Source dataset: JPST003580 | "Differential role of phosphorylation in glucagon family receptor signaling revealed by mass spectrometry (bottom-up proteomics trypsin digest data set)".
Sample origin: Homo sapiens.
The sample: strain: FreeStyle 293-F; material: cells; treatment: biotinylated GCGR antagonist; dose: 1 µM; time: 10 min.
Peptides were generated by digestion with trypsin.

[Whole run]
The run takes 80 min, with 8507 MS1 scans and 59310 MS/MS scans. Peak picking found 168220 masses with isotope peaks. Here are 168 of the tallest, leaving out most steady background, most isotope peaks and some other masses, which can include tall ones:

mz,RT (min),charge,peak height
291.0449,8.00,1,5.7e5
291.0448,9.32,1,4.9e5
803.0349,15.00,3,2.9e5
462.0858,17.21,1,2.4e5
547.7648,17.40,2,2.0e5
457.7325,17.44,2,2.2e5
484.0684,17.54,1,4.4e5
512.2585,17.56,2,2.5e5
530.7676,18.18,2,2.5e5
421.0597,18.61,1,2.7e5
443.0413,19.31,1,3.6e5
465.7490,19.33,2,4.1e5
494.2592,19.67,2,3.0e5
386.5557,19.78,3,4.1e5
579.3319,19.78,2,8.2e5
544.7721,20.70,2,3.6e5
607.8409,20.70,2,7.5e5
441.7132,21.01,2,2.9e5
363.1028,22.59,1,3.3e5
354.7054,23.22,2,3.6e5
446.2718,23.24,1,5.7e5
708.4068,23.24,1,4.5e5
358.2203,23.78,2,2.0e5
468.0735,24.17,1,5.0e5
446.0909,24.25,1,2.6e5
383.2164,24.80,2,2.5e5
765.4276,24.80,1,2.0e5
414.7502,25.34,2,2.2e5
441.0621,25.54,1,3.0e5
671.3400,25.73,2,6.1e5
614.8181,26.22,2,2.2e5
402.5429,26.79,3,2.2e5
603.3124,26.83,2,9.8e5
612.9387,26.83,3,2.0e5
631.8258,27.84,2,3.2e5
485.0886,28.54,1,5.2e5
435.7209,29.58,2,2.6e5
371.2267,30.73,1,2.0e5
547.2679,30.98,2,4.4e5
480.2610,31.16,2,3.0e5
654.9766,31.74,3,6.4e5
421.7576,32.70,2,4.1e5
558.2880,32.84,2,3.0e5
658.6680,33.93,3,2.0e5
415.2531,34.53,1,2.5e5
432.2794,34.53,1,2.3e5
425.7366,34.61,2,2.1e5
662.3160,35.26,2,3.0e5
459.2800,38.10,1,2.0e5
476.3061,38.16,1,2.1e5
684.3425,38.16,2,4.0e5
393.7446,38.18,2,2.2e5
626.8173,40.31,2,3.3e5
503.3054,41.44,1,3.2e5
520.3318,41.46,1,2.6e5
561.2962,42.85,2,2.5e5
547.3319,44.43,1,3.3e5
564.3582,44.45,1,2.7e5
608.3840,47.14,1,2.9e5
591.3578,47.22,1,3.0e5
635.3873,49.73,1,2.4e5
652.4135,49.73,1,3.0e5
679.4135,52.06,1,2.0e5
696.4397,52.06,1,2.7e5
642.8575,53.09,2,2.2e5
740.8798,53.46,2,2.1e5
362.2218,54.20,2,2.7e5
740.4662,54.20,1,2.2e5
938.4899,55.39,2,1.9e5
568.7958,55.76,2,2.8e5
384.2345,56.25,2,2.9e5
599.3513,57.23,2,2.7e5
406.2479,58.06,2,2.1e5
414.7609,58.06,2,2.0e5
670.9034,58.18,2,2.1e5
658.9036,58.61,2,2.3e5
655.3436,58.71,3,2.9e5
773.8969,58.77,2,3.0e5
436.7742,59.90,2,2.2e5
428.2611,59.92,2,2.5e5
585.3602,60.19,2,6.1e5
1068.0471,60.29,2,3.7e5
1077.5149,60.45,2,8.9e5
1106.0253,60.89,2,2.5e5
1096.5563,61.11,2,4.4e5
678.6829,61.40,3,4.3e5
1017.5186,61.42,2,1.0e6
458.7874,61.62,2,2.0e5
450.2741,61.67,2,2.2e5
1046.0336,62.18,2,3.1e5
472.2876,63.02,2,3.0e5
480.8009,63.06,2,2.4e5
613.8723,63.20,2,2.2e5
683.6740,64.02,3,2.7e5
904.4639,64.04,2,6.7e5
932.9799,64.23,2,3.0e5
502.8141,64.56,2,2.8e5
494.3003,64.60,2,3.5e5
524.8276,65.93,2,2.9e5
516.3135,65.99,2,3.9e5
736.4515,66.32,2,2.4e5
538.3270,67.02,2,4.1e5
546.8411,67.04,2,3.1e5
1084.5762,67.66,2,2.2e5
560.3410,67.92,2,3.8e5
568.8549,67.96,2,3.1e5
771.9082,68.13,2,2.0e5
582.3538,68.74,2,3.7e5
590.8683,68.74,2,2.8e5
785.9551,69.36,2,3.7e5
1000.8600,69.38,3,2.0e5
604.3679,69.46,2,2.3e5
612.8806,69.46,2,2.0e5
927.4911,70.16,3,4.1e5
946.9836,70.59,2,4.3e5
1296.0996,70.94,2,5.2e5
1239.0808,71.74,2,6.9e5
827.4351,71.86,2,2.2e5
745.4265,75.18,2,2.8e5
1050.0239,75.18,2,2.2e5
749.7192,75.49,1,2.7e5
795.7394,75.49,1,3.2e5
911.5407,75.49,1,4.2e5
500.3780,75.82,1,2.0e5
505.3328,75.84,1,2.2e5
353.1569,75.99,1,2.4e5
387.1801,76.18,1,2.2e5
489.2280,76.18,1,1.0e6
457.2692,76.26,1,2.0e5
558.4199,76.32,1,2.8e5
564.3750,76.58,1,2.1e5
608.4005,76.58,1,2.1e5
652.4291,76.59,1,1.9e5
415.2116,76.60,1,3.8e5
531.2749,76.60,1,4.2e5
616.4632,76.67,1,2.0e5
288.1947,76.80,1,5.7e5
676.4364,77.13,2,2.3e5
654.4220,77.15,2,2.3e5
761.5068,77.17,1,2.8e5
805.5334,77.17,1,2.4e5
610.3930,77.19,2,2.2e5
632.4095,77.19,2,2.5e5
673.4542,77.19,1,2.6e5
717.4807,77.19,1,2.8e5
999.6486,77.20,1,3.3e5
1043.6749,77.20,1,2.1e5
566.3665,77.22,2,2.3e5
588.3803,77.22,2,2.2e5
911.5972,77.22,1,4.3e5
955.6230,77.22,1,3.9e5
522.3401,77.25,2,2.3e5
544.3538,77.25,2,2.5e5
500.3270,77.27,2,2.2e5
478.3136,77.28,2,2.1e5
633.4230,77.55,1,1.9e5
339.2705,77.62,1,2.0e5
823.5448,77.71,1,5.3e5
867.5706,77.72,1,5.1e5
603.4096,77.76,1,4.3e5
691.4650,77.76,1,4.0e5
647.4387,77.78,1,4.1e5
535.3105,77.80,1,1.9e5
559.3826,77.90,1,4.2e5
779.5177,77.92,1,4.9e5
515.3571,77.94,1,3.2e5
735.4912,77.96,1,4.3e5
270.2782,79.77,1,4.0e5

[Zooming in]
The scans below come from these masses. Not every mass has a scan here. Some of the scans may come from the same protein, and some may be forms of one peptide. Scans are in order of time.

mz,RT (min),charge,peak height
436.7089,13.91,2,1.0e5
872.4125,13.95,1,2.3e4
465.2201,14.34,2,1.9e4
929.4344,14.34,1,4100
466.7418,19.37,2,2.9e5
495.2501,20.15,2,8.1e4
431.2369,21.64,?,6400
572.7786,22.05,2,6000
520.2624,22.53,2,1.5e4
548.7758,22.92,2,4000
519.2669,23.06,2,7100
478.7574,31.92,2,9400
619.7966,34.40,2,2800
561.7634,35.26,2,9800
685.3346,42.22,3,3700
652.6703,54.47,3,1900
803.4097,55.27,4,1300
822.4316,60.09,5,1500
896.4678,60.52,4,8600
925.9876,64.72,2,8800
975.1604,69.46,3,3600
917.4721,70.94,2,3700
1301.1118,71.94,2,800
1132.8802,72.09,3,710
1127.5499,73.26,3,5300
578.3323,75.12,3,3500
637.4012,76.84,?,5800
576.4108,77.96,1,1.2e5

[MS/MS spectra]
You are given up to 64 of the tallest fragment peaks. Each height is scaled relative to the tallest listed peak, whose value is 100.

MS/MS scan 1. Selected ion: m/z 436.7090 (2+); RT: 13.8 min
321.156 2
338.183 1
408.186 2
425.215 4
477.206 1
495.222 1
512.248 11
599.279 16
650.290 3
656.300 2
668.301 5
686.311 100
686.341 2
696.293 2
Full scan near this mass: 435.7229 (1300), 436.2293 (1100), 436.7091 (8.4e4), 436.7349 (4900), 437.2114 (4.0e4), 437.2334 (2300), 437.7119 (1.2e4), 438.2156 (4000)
Interpreted peaks: 338.183 = y2, 425.215 = y3, 512.248 = y4, 599.279 = y5, 686.311 = y6, 321.156 = y2-NH3, 408.186 = y3-NH3, 495.222 = y4-NH3, 668.301 = y6-H2O
Putative peptide: SVSSSSYR
Conf.: near certain

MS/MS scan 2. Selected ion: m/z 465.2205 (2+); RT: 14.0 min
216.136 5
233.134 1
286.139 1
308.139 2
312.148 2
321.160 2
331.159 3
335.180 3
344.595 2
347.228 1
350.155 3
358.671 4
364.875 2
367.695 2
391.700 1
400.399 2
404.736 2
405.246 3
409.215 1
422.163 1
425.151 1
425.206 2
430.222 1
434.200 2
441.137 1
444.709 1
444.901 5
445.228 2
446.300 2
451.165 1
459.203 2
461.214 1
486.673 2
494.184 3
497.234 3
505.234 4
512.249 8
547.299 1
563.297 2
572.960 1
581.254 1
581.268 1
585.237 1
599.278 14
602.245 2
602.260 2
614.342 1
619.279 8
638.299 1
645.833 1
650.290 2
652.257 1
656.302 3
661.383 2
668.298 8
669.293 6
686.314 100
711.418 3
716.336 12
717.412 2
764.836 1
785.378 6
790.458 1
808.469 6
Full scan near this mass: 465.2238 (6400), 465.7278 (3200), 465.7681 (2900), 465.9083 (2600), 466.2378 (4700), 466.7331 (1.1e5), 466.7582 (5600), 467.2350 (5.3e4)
Against scan 1, the neutral mass is about 57.02 Da heavier. Recurring here: scan 1's y3, y4, y5 and y6.
Interpreted peaks: 425.206 = y3, 512.249 = y4, 599.278 = y5, 686.314 = y6, 785.378 = y7, 331.159 = b3, 505.234 = b5, 321.160 = y2-NH3, 581.268 = y5-H2O, 668.298 = y6-H2O, 669.293 = y6-NH3, 216.136 = a2
Putative peptide: [Carbamidomethyl]-SVSSSSYR
Conf.: very likely

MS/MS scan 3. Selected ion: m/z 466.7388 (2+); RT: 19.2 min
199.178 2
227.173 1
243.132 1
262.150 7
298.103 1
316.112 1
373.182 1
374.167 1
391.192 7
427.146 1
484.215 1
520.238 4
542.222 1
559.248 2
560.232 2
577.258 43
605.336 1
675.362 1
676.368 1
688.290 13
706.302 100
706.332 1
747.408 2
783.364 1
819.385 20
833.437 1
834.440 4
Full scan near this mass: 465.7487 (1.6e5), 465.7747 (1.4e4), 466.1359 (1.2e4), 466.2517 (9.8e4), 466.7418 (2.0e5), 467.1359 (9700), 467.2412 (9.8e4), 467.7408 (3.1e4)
Interpreted peaks: 262.150 = y2, 391.192 = y3, 520.238 = y4, 577.258 = y5, 706.302 = y6, 819.385 = y7, 227.173 = b2, 373.182 = y3-H2O, 374.167 = y3-NH3, 559.248 = y5-H2O, 560.232 = y5-NH3, 688.290 = y6-H2O, 199.178 = a2, 243.132 = internal LE, 298.103 = internal EGE-H2O, 316.112 = internal EGE
Putative peptide: LLEGEESR
Conf.: near certain

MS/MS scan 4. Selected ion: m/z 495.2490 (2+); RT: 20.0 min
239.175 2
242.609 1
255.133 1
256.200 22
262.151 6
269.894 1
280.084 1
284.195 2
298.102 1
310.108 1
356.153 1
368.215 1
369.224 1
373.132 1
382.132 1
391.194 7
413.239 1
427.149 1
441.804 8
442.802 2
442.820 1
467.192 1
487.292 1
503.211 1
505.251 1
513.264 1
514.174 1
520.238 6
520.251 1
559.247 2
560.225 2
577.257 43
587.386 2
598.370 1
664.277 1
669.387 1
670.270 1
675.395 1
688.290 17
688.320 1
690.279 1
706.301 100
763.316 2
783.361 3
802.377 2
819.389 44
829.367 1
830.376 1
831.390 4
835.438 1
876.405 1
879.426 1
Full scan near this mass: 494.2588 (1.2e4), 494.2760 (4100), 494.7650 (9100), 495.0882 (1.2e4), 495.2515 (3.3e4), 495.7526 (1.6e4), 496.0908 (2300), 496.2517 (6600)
Relative to scan 3, this peptide measures about 57.02 Da heavier. Recurring here: scan 3's y2, y3, y4, y5, y6 and y7. Moved by the same mass: that scan's b2 to 284.195.
Interpreted peaks: 262.151 = y2, 391.194 = y3, 520.238 = y4, 577.257 = y5, 706.301 = y6, 819.389 = y7, 284.195 = b2, 413.239 = b3, 503.211 = y4-NH3, 559.247 = y5-H2O, 560.225 = y5-NH3, 688.290 = y6-H2O, 256.200 = a2
Putative peptide: [Carbamidomethyl]-LLEGEESR
Conf.: likely

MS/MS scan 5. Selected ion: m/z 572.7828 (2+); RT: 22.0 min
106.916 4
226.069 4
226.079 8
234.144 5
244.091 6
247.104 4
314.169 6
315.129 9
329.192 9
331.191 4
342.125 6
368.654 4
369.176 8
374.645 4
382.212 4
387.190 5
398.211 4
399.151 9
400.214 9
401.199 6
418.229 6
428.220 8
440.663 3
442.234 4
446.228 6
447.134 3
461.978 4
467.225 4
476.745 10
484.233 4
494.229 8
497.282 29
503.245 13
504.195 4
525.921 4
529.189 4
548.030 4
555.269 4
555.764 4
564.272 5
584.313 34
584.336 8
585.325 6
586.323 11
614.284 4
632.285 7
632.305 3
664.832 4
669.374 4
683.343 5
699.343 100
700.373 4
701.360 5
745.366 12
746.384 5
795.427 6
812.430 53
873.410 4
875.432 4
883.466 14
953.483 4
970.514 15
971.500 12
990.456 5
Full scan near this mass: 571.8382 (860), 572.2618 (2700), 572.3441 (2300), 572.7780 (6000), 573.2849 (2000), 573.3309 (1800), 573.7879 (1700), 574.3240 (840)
Interpreted peaks: 329.192 = y3, 497.282 = y5, 584.313 = y6, 699.343 = y7, 812.430 = y8, 883.466 = y9, 442.234 = y9^2+, 970.514 = y10, 446.228 = b5, 873.410 = b10, 953.483 = y10-NH3, 476.745 = y10-H2O^2+, 244.091 = b3-H2O, 315.129 = b4-H2O, 428.220 = b5-H2O, 418.229 = a5, 564.272 = prec-NH3^2+, 387.190 = internal SALD
Putative peptide: SSSALDSPAGPR
Conf.: near certain

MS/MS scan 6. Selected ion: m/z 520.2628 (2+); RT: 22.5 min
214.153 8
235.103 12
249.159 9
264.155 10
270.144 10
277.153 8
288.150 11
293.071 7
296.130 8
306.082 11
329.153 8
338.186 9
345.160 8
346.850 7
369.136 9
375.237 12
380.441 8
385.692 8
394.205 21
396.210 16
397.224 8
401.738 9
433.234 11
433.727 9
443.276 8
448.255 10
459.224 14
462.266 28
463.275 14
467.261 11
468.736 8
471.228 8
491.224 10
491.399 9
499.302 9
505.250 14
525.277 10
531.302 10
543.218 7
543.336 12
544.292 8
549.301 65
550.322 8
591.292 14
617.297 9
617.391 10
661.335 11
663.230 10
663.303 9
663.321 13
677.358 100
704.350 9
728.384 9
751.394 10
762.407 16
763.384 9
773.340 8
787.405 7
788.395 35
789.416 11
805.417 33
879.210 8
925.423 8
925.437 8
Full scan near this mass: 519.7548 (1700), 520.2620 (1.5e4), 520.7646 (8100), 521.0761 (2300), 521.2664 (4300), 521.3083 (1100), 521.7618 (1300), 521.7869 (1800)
Interpreted peaks: 375.237 = y3, 462.266 = y4, 549.301 = y5, 677.358 = y6, 805.417 = y7, 235.103 = b2, 491.224 = b4, 787.405 = y7-H2O, 788.395 = y7-NH3, 394.205 = y7-H2O^2+, 345.160 = b3-H2O
Putative peptide: SFQQSSLSR
Conf.: near certain

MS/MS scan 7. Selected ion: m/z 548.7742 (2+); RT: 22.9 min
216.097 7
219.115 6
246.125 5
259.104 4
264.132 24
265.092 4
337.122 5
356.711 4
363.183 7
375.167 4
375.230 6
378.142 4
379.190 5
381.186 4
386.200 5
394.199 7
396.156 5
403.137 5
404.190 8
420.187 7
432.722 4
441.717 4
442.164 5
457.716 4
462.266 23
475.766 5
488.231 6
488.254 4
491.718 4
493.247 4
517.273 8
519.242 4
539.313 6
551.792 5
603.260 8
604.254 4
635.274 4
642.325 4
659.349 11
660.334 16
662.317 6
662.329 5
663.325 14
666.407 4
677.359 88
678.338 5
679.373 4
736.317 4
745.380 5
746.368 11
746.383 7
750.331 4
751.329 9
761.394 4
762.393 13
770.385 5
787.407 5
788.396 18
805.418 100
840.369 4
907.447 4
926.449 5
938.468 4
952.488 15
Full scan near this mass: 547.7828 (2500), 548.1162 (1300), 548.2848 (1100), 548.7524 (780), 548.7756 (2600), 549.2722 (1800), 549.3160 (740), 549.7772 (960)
Relative to scan 6, this peptide measures about 57.02 Da heavier. The peaks in common include scan 6's y3, y4, y6 and y7.
Interpreted peaks: 375.230 = y3, 462.266 = y4, 677.359 = y6, 805.418 = y7, 952.488 = y8, 420.187 = b3, 635.274 = b5, 659.349 = y6-H2O, 660.334 = y6-NH3, 787.407 = y7-H2O, 788.396 = y7-NH3, 394.199 = y7-H2O^2+, 264.132 = a2, 216.097 = internal QS, 404.190 = internal FQQ
Putative peptide: [Carbamidomethyl]-SFQQSSLSR
Conf.: very likely

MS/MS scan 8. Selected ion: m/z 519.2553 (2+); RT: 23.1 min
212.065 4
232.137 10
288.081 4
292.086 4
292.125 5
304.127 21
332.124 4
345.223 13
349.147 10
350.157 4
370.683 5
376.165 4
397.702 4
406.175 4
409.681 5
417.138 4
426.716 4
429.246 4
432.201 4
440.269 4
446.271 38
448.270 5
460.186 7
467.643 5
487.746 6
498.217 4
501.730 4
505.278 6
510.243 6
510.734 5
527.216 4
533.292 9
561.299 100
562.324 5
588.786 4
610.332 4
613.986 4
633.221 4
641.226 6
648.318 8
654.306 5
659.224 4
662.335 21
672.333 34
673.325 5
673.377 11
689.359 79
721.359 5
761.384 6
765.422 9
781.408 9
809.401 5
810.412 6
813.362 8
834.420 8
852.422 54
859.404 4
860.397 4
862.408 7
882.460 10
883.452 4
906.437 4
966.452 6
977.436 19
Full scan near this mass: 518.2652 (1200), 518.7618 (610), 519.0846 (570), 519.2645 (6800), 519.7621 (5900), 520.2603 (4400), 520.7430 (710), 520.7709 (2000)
Interpreted peaks: 232.137 = y2, 345.223 = y3, 446.271 = y4, 561.299 = y5, 689.359 = y6, 852.422 = y7, 426.716 = y7^2+, 966.452 = y8, 349.147 = b3, 429.246 = y4-NH3, 672.333 = y6-NH3, 834.420 = y7-H2O, 332.124 = b3-NH3, 460.186 = b4-NH3, 510.243 = prec-H2O^2+, 510.734 = prec-NH3^2+
Putative peptide: ANYQDTIGR
Conf.: near certain

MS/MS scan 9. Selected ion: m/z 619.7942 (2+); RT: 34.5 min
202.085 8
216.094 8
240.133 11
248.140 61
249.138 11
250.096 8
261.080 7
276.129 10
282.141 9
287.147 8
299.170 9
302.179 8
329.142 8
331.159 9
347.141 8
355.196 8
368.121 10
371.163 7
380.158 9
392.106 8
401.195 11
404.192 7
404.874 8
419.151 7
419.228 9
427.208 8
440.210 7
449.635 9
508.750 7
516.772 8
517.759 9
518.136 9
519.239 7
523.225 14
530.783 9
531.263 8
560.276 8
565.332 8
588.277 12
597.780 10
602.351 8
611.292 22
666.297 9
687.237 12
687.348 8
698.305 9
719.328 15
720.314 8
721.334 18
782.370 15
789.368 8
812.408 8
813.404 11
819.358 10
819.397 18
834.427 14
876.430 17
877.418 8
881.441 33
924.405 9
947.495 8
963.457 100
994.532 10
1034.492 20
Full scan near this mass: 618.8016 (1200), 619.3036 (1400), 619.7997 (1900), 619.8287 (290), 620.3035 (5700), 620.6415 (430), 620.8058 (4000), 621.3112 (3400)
Interpreted peaks: 602.351 = y5, 819.397 = y7, 876.430 = y8, 963.457 = y9, 1034.492 = y10, 517.759 = y10^2+, 276.129 = b2, 401.195 = y7-H2O^2+, 508.750 = y10-H2O^2+, 248.140 = a2, 611.292 = prec-NH3^2+
Putative peptide: [Carbamidomethyl]-FASGGC[Carbamidomethyl]DNLIK
Conf.: very likely

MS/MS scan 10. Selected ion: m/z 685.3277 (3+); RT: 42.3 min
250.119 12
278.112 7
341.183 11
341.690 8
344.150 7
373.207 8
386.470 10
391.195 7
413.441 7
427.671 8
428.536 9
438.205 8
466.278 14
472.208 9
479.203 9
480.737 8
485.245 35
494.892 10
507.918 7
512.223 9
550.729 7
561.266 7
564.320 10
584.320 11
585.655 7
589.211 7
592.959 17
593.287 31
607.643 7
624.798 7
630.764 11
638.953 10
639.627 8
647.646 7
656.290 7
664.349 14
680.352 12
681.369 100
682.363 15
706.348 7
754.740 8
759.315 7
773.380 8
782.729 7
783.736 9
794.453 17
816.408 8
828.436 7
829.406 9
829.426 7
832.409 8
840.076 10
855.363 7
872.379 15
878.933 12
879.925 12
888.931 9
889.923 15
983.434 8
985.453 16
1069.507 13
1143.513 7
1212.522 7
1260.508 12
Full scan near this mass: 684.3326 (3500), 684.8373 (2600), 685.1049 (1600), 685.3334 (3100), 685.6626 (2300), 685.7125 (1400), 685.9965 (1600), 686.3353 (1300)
Interpreted peaks: 485.245 = y4, 584.320 = y5, 681.369 = y6, 341.183 = y6^2+, 794.453 = y7, 1069.507 = y9, 888.931 = y15^2+, 278.112 = b2, 512.223 = b4, 872.379 = b7, 985.453 = b8, 1260.508 = b10, 630.764 = b10^2+, 664.349 = y6-NH3, 879.925 = y15-H2O^2+, 250.119 = a2
Putative peptide: [Carbamidomethyl]-GYPHLC[Carbamidomethyl]SIC[Carbamidomethyl]DLPVHSNK
Conf.: likely

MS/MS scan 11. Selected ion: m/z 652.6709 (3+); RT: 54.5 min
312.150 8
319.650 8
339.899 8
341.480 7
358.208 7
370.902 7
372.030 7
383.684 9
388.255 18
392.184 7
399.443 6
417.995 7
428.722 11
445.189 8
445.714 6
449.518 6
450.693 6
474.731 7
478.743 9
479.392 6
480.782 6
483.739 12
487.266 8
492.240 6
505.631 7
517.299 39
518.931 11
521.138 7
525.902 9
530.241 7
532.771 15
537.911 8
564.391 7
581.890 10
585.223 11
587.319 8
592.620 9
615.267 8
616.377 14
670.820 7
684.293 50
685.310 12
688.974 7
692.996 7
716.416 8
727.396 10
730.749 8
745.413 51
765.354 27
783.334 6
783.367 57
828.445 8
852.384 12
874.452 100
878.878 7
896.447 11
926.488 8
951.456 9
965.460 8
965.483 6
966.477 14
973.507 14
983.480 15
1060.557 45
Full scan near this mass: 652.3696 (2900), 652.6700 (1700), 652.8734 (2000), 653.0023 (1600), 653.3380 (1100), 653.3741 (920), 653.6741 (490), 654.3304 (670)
Interpreted peaks: 388.255 = y4, 517.299 = y5, 616.377 = y6, 745.413 = y7, 874.452 = y8, 973.507 = y9, 487.266 = y9^2+, 1060.557 = y10, 587.319 = y11^2+, 585.223 = b6, 684.293 = b7, 783.367 = b8, 392.184 = b8^2+, 896.447 = b9, 983.480 = b10, 492.240 = b10^2+, 670.820 = b13^2+, 727.396 = y7-H2O, 428.722 = y8-H2O^2+, 478.743 = y9-NH3^2+, 765.354 = b8-H2O, 965.460 = b10-H2O, 532.771 = b11-H2O^2+, 445.189 = internal SVEE
Putative peptide: ESSHSGVVLSVEEVEAGLK
Conf.: near certain

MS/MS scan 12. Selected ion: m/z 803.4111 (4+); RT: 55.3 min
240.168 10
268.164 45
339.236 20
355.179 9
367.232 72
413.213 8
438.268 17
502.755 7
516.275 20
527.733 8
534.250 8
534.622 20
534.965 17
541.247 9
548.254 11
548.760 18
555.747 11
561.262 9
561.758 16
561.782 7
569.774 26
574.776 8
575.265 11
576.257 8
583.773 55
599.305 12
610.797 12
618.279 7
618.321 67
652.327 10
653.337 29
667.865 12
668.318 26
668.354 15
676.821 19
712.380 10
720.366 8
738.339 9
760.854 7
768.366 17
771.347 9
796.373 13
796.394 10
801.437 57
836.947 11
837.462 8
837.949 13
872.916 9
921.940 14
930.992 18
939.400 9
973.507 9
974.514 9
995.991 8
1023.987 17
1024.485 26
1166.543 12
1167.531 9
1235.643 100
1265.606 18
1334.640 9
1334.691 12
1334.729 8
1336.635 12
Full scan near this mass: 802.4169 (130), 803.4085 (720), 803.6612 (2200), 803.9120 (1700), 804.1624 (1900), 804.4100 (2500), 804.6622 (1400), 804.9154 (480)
Interpreted peaks: 516.275 = y5, 653.337 = y6, 768.366 = y7, 1235.643 = y12, 618.321 = y12^2+, 1334.691 = y13, 667.865 = y13^2+, 801.437 = y16^2+, 534.622 = y16^3+, 836.947 = y17^2+, 973.507 = y19^2+, 413.213 = b4, 548.254 = b10^2+, 1166.543 = b11, 583.773 = b11^2+, 1265.606 = b12, 676.821 = b13^2+, 574.776 = b11-H2O^2+, 575.265 = b11-NH3^2+, 1334.640 = b13-H2O, 668.318 = b13-NH3^2+, 760.854 = b14-H2O^2+, 796.373 = b15-H2O^2+, 268.164 = internal PAV, 355.179 = internal WAP, 367.232 = internal PAVV
Putative peptide: INNAHTIGC[Carbamidomethyl]NAVSWAPAVVPGSLIDHPSGQK
Conf.: very likely

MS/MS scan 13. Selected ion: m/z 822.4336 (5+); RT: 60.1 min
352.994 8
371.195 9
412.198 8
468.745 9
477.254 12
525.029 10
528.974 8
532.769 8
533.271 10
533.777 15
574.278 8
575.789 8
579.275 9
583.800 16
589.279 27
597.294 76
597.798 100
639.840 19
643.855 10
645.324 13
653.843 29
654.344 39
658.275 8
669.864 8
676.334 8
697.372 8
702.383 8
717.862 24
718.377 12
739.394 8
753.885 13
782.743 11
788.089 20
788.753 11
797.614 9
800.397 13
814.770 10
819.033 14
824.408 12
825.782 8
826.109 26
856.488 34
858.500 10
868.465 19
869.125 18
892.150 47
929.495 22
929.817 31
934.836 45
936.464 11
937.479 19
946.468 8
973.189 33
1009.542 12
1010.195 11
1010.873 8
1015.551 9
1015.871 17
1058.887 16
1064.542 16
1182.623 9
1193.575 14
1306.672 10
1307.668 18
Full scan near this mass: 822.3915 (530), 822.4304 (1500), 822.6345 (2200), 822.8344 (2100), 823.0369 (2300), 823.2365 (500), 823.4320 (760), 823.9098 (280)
Interpreted peaks: 856.488 = y8, 702.383 = y19^3+, 788.089 = y21^3+, 825.782 = y22^3+, 868.465 = y23^3+, 892.150 = y24^3+, 934.836 = y25^3+, 1015.551 = y27^3+, 412.198 = b6^2+, 936.464 = b7, 468.745 = b7^2+, 1064.542 = b8, 532.769 = b8^2+, 1193.575 = b9, 597.294 = b9^2+, 1306.672 = b10, 653.843 = b10^2+, 717.862 = b11^2+, 676.334 = b5-H2O, 645.324 = b10-NH3^2+, 819.033 = prec-NH3^5+, 371.195 = internal EIQ, 533.271 = b8^2+ M+1, 597.798 = b9^2+ M+1, 654.344 = b10^2+ M+1
Putative peptide: KLH[Carbamidomethyl]EEEIQELQAQIQEQHVQIDVDVSKPDLTAALR
Conf.: long shot
Other candidates: [Carbamidomethyl]-KLHEEEIQELQAQIQEQHVQIDVDVSKPDLTAALR - long shot
Too few site-determining ions to place the modification firmly.

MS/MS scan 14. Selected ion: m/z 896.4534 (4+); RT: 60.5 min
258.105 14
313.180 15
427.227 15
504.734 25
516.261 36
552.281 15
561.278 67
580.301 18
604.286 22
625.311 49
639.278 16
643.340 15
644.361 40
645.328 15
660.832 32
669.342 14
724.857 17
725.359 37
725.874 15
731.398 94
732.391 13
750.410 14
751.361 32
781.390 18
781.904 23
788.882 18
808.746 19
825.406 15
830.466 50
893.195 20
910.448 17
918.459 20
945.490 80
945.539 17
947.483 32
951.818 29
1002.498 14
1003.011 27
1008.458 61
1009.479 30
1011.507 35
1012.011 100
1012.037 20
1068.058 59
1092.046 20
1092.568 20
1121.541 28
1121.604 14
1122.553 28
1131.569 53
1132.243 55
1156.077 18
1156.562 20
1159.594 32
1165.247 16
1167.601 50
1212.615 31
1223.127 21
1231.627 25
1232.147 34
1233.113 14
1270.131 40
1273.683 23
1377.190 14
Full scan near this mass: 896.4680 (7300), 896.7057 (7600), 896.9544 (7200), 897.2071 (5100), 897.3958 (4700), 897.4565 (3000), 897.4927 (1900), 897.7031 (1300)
Interpreted peaks: 516.261 = y5, 644.361 = y6, 731.398 = y7, 830.466 = y8, 945.490 = y9, 1159.594 = y11, 580.301 = y11^2+, 750.410 = y14^2+, 947.483 = y17^2+, 1011.507 = y18^2+, 1068.058 = y19^2+, 1167.601 = y21^2+, 1231.627 = y22^2+, 751.361 = b6, 1008.458 = b8, 504.734 = b8^2+, 1121.541 = b9, 561.278 = b9^2+, 625.311 = b10^2+, 660.832 = b11^2+, 724.857 = b12^2+, 781.390 = b13^2+, 1092.046 = b18^2+, 1156.077 = b19^2+, 1212.615 = b20^2+, 808.746 = b20^3+, 1270.131 = b21^2+, 1377.190 = b23^2+, 918.459 = b23^3+, 1131.569 = b29^3+, 1165.247 = b30^3+, 1002.498 = y18-H2O^2+, 1003.011 = y18-NH3^2+, 1223.127 = y22-NH3^2+, 552.281 = b9-H2O^2+, 1122.553 = b9 M+1
Putative peptide: LHEEEIQELQAQIQEQHVQIDVDVSKPDLTA
Conf.: near certain

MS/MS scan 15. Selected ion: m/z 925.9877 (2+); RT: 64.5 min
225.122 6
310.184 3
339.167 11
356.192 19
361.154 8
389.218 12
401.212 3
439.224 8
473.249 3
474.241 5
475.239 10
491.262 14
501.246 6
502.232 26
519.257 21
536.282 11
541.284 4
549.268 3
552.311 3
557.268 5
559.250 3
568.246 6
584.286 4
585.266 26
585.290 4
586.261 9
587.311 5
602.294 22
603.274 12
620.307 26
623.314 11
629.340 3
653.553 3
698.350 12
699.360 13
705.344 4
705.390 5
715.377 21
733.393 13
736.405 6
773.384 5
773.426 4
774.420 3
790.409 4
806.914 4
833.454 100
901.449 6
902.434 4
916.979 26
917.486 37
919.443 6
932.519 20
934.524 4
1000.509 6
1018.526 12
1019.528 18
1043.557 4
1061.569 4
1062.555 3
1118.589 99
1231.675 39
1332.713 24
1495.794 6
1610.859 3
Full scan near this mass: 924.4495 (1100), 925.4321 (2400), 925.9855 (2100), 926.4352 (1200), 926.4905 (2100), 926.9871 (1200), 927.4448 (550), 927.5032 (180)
Interpreted peaks: 389.218 = y3, 536.282 = y4, 623.314 = y5, 736.405 = y6, 833.454 = y7, 932.519 = y8, 1061.569 = y9, 1118.589 = y10, 1231.675 = y11, 1332.713 = y12, 1495.794 = y13, 356.192 = b3, 519.257 = b4, 620.307 = b5, 733.393 = b6, 790.409 = b7, 919.443 = b8, 1018.526 = b9, 1043.557 = y9-H2O, 225.122 = b2-NH3, 339.167 = b3-NH3, 501.246 = b4-H2O, 502.232 = b4-NH3, 602.294 = b5-H2O, 603.274 = b5-NH3, 715.377 = b6-H2O, 773.384 = b7-NH3, 901.449 = b8-H2O, 902.434 = b8-NH3, 1000.509 = b9-H2O, 491.262 = a4, 916.979 = prec-H2O^2+, 917.486 = prec-NH3^2+
Putative peptide: QLNYTIGEVPISFVDR
Conf.: near certain

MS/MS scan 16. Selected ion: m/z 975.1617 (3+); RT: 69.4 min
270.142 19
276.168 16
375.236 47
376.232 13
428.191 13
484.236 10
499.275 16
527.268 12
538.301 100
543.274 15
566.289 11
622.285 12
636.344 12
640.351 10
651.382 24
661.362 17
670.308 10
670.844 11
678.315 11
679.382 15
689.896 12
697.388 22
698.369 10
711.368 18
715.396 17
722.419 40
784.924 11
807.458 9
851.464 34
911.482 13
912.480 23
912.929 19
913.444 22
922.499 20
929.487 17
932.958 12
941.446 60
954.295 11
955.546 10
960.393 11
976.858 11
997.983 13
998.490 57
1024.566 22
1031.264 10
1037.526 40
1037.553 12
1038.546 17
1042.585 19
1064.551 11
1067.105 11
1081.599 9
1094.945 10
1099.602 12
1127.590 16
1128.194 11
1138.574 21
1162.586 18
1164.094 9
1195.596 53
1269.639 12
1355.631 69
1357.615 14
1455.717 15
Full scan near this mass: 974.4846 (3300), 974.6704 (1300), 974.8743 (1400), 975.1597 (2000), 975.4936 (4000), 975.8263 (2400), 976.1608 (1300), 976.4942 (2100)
Interpreted peaks: 276.168 = y2, 375.236 = y3, 538.301 = y4, 651.382 = y5, 722.419 = y6, 851.464 = y7, 922.499 = y8, 1037.526 = y9, 1138.574 = y10, 1195.596 = y11, 1355.631 = y12, 678.315 = y12^2+, 912.929 = y16^2+, 941.446 = y17^2+, 997.983 = y18^2+, 715.396 = b7, 929.487 = b9, 1042.585 = b10, 1099.602 = b11, 270.142 = b3-H2O, 484.236 = b5-NH3, 697.388 = b7-H2O, 698.369 = b7-NH3, 911.482 = b9-H2O, 912.480 = b9-NH3, 1024.566 = b10-H2O, 1081.599 = b11-H2O
Putative peptide: SLSVNTLDVLGPC[Carbamidomethyl]LVC[Carbamidomethyl]GTDAEAIYVTR
Conf.: near certain

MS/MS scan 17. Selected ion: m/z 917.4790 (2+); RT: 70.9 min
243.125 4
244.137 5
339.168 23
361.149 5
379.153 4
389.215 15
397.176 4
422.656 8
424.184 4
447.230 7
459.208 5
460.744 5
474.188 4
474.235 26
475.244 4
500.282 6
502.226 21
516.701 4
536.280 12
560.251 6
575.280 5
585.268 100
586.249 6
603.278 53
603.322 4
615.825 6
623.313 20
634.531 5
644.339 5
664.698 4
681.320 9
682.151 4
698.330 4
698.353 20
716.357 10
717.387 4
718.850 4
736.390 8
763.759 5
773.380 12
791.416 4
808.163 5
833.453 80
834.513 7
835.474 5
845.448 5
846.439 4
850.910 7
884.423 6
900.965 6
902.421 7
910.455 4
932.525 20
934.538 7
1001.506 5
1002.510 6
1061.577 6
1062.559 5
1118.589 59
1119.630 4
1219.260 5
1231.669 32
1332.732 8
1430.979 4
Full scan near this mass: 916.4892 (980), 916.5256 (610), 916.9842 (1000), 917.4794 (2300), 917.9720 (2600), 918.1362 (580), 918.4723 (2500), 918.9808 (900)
Against scan 15, this peptide measures about 17.02 Da lighter. The peaks in common include that scan's y5, y6, y7, y8, y9, y10, y11 and y12. Shifted by that mass: scan 15's b3 to 339.168, b5 to 603.278, b7 to 773.380, b8 to 902.421, b9 to 1001.506.
Interpreted peaks: 389.215 = y3, 536.280 = y4, 623.313 = y5, 736.390 = y6, 833.453 = y7, 932.525 = y8, 1061.577 = y9, 1118.589 = y10, 1231.669 = y11, 1332.732 = y12, 339.168 = b3, 502.226 = b4, 603.278 = b5, 716.357 = b6, 773.380 = b7, 902.421 = b8, 1001.506 = b9, 585.268 = b5-H2O, 586.249 = b5-NH3, 698.353 = b6-H2O, 884.423 = b8-H2O, 474.235 = a4, 575.280 = a5, 1002.510 = b9 M+1
Putative peptide: [Gln->pyro-Glu]-QLNYTIGEVPISFVDR
Conf.: near certain

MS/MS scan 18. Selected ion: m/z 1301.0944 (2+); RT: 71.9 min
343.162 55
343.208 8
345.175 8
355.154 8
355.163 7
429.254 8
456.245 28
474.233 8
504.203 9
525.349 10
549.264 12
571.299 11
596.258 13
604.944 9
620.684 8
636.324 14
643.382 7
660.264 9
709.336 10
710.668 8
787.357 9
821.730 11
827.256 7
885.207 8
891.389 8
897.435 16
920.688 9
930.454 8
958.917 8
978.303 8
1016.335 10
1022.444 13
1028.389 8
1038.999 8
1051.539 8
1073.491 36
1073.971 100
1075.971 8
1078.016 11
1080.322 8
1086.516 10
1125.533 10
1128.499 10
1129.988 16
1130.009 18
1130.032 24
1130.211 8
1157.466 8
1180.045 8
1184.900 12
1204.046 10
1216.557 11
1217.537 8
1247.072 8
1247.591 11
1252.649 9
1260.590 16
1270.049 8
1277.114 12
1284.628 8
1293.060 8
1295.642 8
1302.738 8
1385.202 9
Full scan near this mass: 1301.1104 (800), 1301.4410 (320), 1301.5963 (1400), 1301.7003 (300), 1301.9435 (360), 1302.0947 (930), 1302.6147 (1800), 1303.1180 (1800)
Interpreted peaks: 636.324 = y5, 1073.491 = y18^2+, 1130.009 = y19^2+, 343.162 = b3, 456.245 = b4, 897.435 = b8, 709.336 = y11-H2O^2+, 355.163 = internal PEQ
Putative peptide: [Carbamidomethyl]-DAVLPEQSPGDFDFNEFFNLDK
Conf.: long shot

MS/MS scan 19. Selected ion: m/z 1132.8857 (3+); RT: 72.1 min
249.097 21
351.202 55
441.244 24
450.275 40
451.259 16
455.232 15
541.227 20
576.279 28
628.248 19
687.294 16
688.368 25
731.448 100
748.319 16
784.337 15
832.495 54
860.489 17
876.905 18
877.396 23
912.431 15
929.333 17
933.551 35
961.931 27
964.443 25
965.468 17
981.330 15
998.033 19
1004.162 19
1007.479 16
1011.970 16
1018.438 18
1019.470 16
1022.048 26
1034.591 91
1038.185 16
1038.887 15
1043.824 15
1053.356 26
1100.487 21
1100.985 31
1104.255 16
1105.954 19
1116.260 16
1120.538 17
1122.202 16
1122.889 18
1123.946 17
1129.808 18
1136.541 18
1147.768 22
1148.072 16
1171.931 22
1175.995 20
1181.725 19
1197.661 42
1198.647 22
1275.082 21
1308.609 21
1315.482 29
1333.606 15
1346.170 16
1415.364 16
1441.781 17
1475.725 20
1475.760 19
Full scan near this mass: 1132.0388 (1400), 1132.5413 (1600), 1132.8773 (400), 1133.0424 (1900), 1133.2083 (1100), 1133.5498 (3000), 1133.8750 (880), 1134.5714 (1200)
Interpreted peaks: 351.202 = y3, 450.275 = y4, 731.448 = y7, 832.495 = y8, 933.551 = y9, 1034.591 = y10, 1197.661 = y11, 1475.725 = y13, 688.368 = b6, 964.443 = b8, 1136.541 = b10, 1007.479 = y19-NH3^2+, 1018.438 = b9-NH3, 541.227 = internal VDYY
Putative peptide: INEAFIEM[Oxidation]ATTEDAQAAVDYYTTTPALVFGK
Conf.: very likely

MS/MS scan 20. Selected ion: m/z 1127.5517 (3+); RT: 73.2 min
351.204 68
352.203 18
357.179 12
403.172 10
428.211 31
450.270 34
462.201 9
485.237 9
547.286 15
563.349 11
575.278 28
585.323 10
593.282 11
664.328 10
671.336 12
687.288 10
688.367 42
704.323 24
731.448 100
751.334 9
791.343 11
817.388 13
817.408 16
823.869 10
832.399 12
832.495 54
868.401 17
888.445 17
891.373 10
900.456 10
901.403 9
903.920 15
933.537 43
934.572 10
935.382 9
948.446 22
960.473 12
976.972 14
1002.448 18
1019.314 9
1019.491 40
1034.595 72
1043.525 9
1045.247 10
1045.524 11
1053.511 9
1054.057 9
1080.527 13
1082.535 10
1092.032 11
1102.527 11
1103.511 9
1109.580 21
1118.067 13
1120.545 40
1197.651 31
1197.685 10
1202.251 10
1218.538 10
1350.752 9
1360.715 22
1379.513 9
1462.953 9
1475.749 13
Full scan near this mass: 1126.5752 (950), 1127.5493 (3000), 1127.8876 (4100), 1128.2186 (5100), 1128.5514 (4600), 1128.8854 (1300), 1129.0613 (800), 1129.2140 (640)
Compared with scan 19, the neutral mass is about 16.00 Da lighter. Recurring here: that scan's y3, y4, y7, y8, y9, y10, y11 and y13. Shifted by that mass: scan 19's b8 to 948.446, b10 to 1120.545.
Interpreted peaks: 351.204 = y3, 450.270 = y4, 563.349 = y5, 731.448 = y7, 832.495 = y8, 933.537 = y9, 1034.595 = y10, 1197.651 = y11, 1360.715 = y12, 1475.749 = y13, 1080.527 = y20^2+, 357.179 = b3, 428.211 = b4, 575.278 = b5, 688.367 = b6, 817.408 = b7, 948.446 = b8, 1019.491 = b9, 1120.545 = b10, 671.336 = b6-NH3, 1002.448 = b9-NH3, 1102.527 = b10-H2O, 1103.511 = b10-NH3, 547.286 = a5, 462.201 = internal NEAF
Putative peptide: INEAFIEMATTEDAQAAVDYYTTTPALVFGK
Conf.: near certain

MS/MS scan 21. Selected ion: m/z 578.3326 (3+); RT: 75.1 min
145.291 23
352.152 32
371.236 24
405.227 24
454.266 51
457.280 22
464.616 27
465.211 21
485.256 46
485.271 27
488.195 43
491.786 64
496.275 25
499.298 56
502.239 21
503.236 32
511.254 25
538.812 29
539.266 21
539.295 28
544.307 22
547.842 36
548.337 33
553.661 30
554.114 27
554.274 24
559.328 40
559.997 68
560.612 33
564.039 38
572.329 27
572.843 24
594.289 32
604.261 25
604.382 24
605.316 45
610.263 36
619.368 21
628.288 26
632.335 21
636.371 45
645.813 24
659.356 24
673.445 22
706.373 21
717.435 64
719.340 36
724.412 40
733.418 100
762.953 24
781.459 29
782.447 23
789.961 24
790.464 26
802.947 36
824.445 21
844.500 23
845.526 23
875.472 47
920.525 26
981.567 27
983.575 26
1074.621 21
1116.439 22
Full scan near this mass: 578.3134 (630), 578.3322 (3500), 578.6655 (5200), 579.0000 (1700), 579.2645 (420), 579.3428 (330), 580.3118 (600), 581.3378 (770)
Interpreted peaks: 844.500 = y7, 981.567 = y8, 547.842 = y9^2+, 604.382 = y10^2+, 733.418 = y12^2+, 789.961 = y13^2+, 559.328 = y14^3+, 371.236 = y3-H2O, 724.412 = y12-H2O^2+, 781.459 = y13-NH3^2+, 572.329 = prec-H2O^3+, 790.464 = y13^2+ M+1
Putative peptide: GPLEELLHTLQLLEK
Conf.: very likely

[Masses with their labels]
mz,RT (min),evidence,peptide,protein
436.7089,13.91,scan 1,SVSSSSYR,VIM
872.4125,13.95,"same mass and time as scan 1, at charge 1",SVSSSSYR,VIM
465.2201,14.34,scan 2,[Carbamidomethyl]-SVSSSSYR,VIM
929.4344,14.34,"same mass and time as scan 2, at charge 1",[Carbamidomethyl]-SVSSSSYR,VIM
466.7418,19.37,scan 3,LLEGEESR,VIM (or a close relative)
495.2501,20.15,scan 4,[Carbamidomethyl]-LLEGEESR (uncertain),"VIM (or a close relative), if the peptide is right"
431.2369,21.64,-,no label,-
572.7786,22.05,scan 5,SSSALDSPAGPR,CEP131
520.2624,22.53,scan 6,SFQQSSLSR,MATR3
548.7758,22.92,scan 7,[Carbamidomethyl]-SFQQSSLSR,MATR3
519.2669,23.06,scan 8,ANYQDTIGR,VIM
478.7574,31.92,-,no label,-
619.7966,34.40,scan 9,[Carbamidomethyl]-FASGGC[Carbamidomethyl]DNLIK,SEC13
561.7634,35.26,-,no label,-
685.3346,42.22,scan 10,[Carbamidomethyl]-GYPHLC[Carbamidomethyl]SIC[Carbamidomethyl]DLPVHSNK (uncertain),"MATR3, if the peptide is right"
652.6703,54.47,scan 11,ESSHSGVVLSVEEVEAGLK,EIF4ENIF1
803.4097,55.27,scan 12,INNAHTIGC[Carbamidomethyl]NAVSWAPAVVPGSLIDHPSGQK,SEC13
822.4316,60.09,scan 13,KLH[Carbamidomethyl]EEEIQELQAQIQEQHVQIDVDVSKPDLTAALR (only a guess),"VIM, if the peptide is right"
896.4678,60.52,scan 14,LHEEEIQELQAQIQEQHVQIDVDVSKPDLTA,VIM
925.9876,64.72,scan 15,QLNYTIGEVPISFVDR,DPM1
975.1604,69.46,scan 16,SLSVNTLDVLGPC[Carbamidomethyl]LVC[Carbamidomethyl]GTDAEAIYVTR,NUP43
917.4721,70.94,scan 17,[Gln->pyro-Glu]-QLNYTIGEVPISFVDR,DPM1
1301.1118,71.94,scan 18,[Carbamidomethyl]-DAVLPEQSPGDFDFNEFFNLDK (only a guess),"EIF4ENIF1, if the peptide is right"
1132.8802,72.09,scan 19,INEAFIEM[Oxidation]ATTEDAQAAVDYYTTTPALVFGK,MATR3
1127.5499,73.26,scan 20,INEAFIEMATTEDAQAAVDYYTTTPALVFGK,MATR3
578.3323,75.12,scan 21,GPLEELLHTLQLLEK,CEP131
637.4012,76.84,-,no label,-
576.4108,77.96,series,"probably a PEG-type polymer or detergent, one of a series with steps of C2H4O",-

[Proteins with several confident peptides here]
- Scans 1, 2, 3, 8 and 14: 4 peptides of Vimentin (VIM, P08670). These scans cover residues 5-12, 237-267, 356-364 and 403-410 of its 466 residues. 1 of the peptides could also come from a close relative. Scans 4 and 13 may belong here too.
- Scans 5 and 21: 2 peptides of Centrosomal protein of 131 kDa (CEP131, Q9UPN4). These scans cover residues 144-155 and 455-469 of its 1083 residues.
- Scans 6, 7, 19 and 20: 2 peptides of Matrin-3 (MATR3, P43243). These scans cover residues 4-12 and 434-464 of its 847 residues. Scan 10 may belong here too.
- Scans 9 and 12: 2 peptides of Protein SEC13 homolog (SEC13, P55735). These scans cover residues 145-175 and 182-192 of its 322 residues.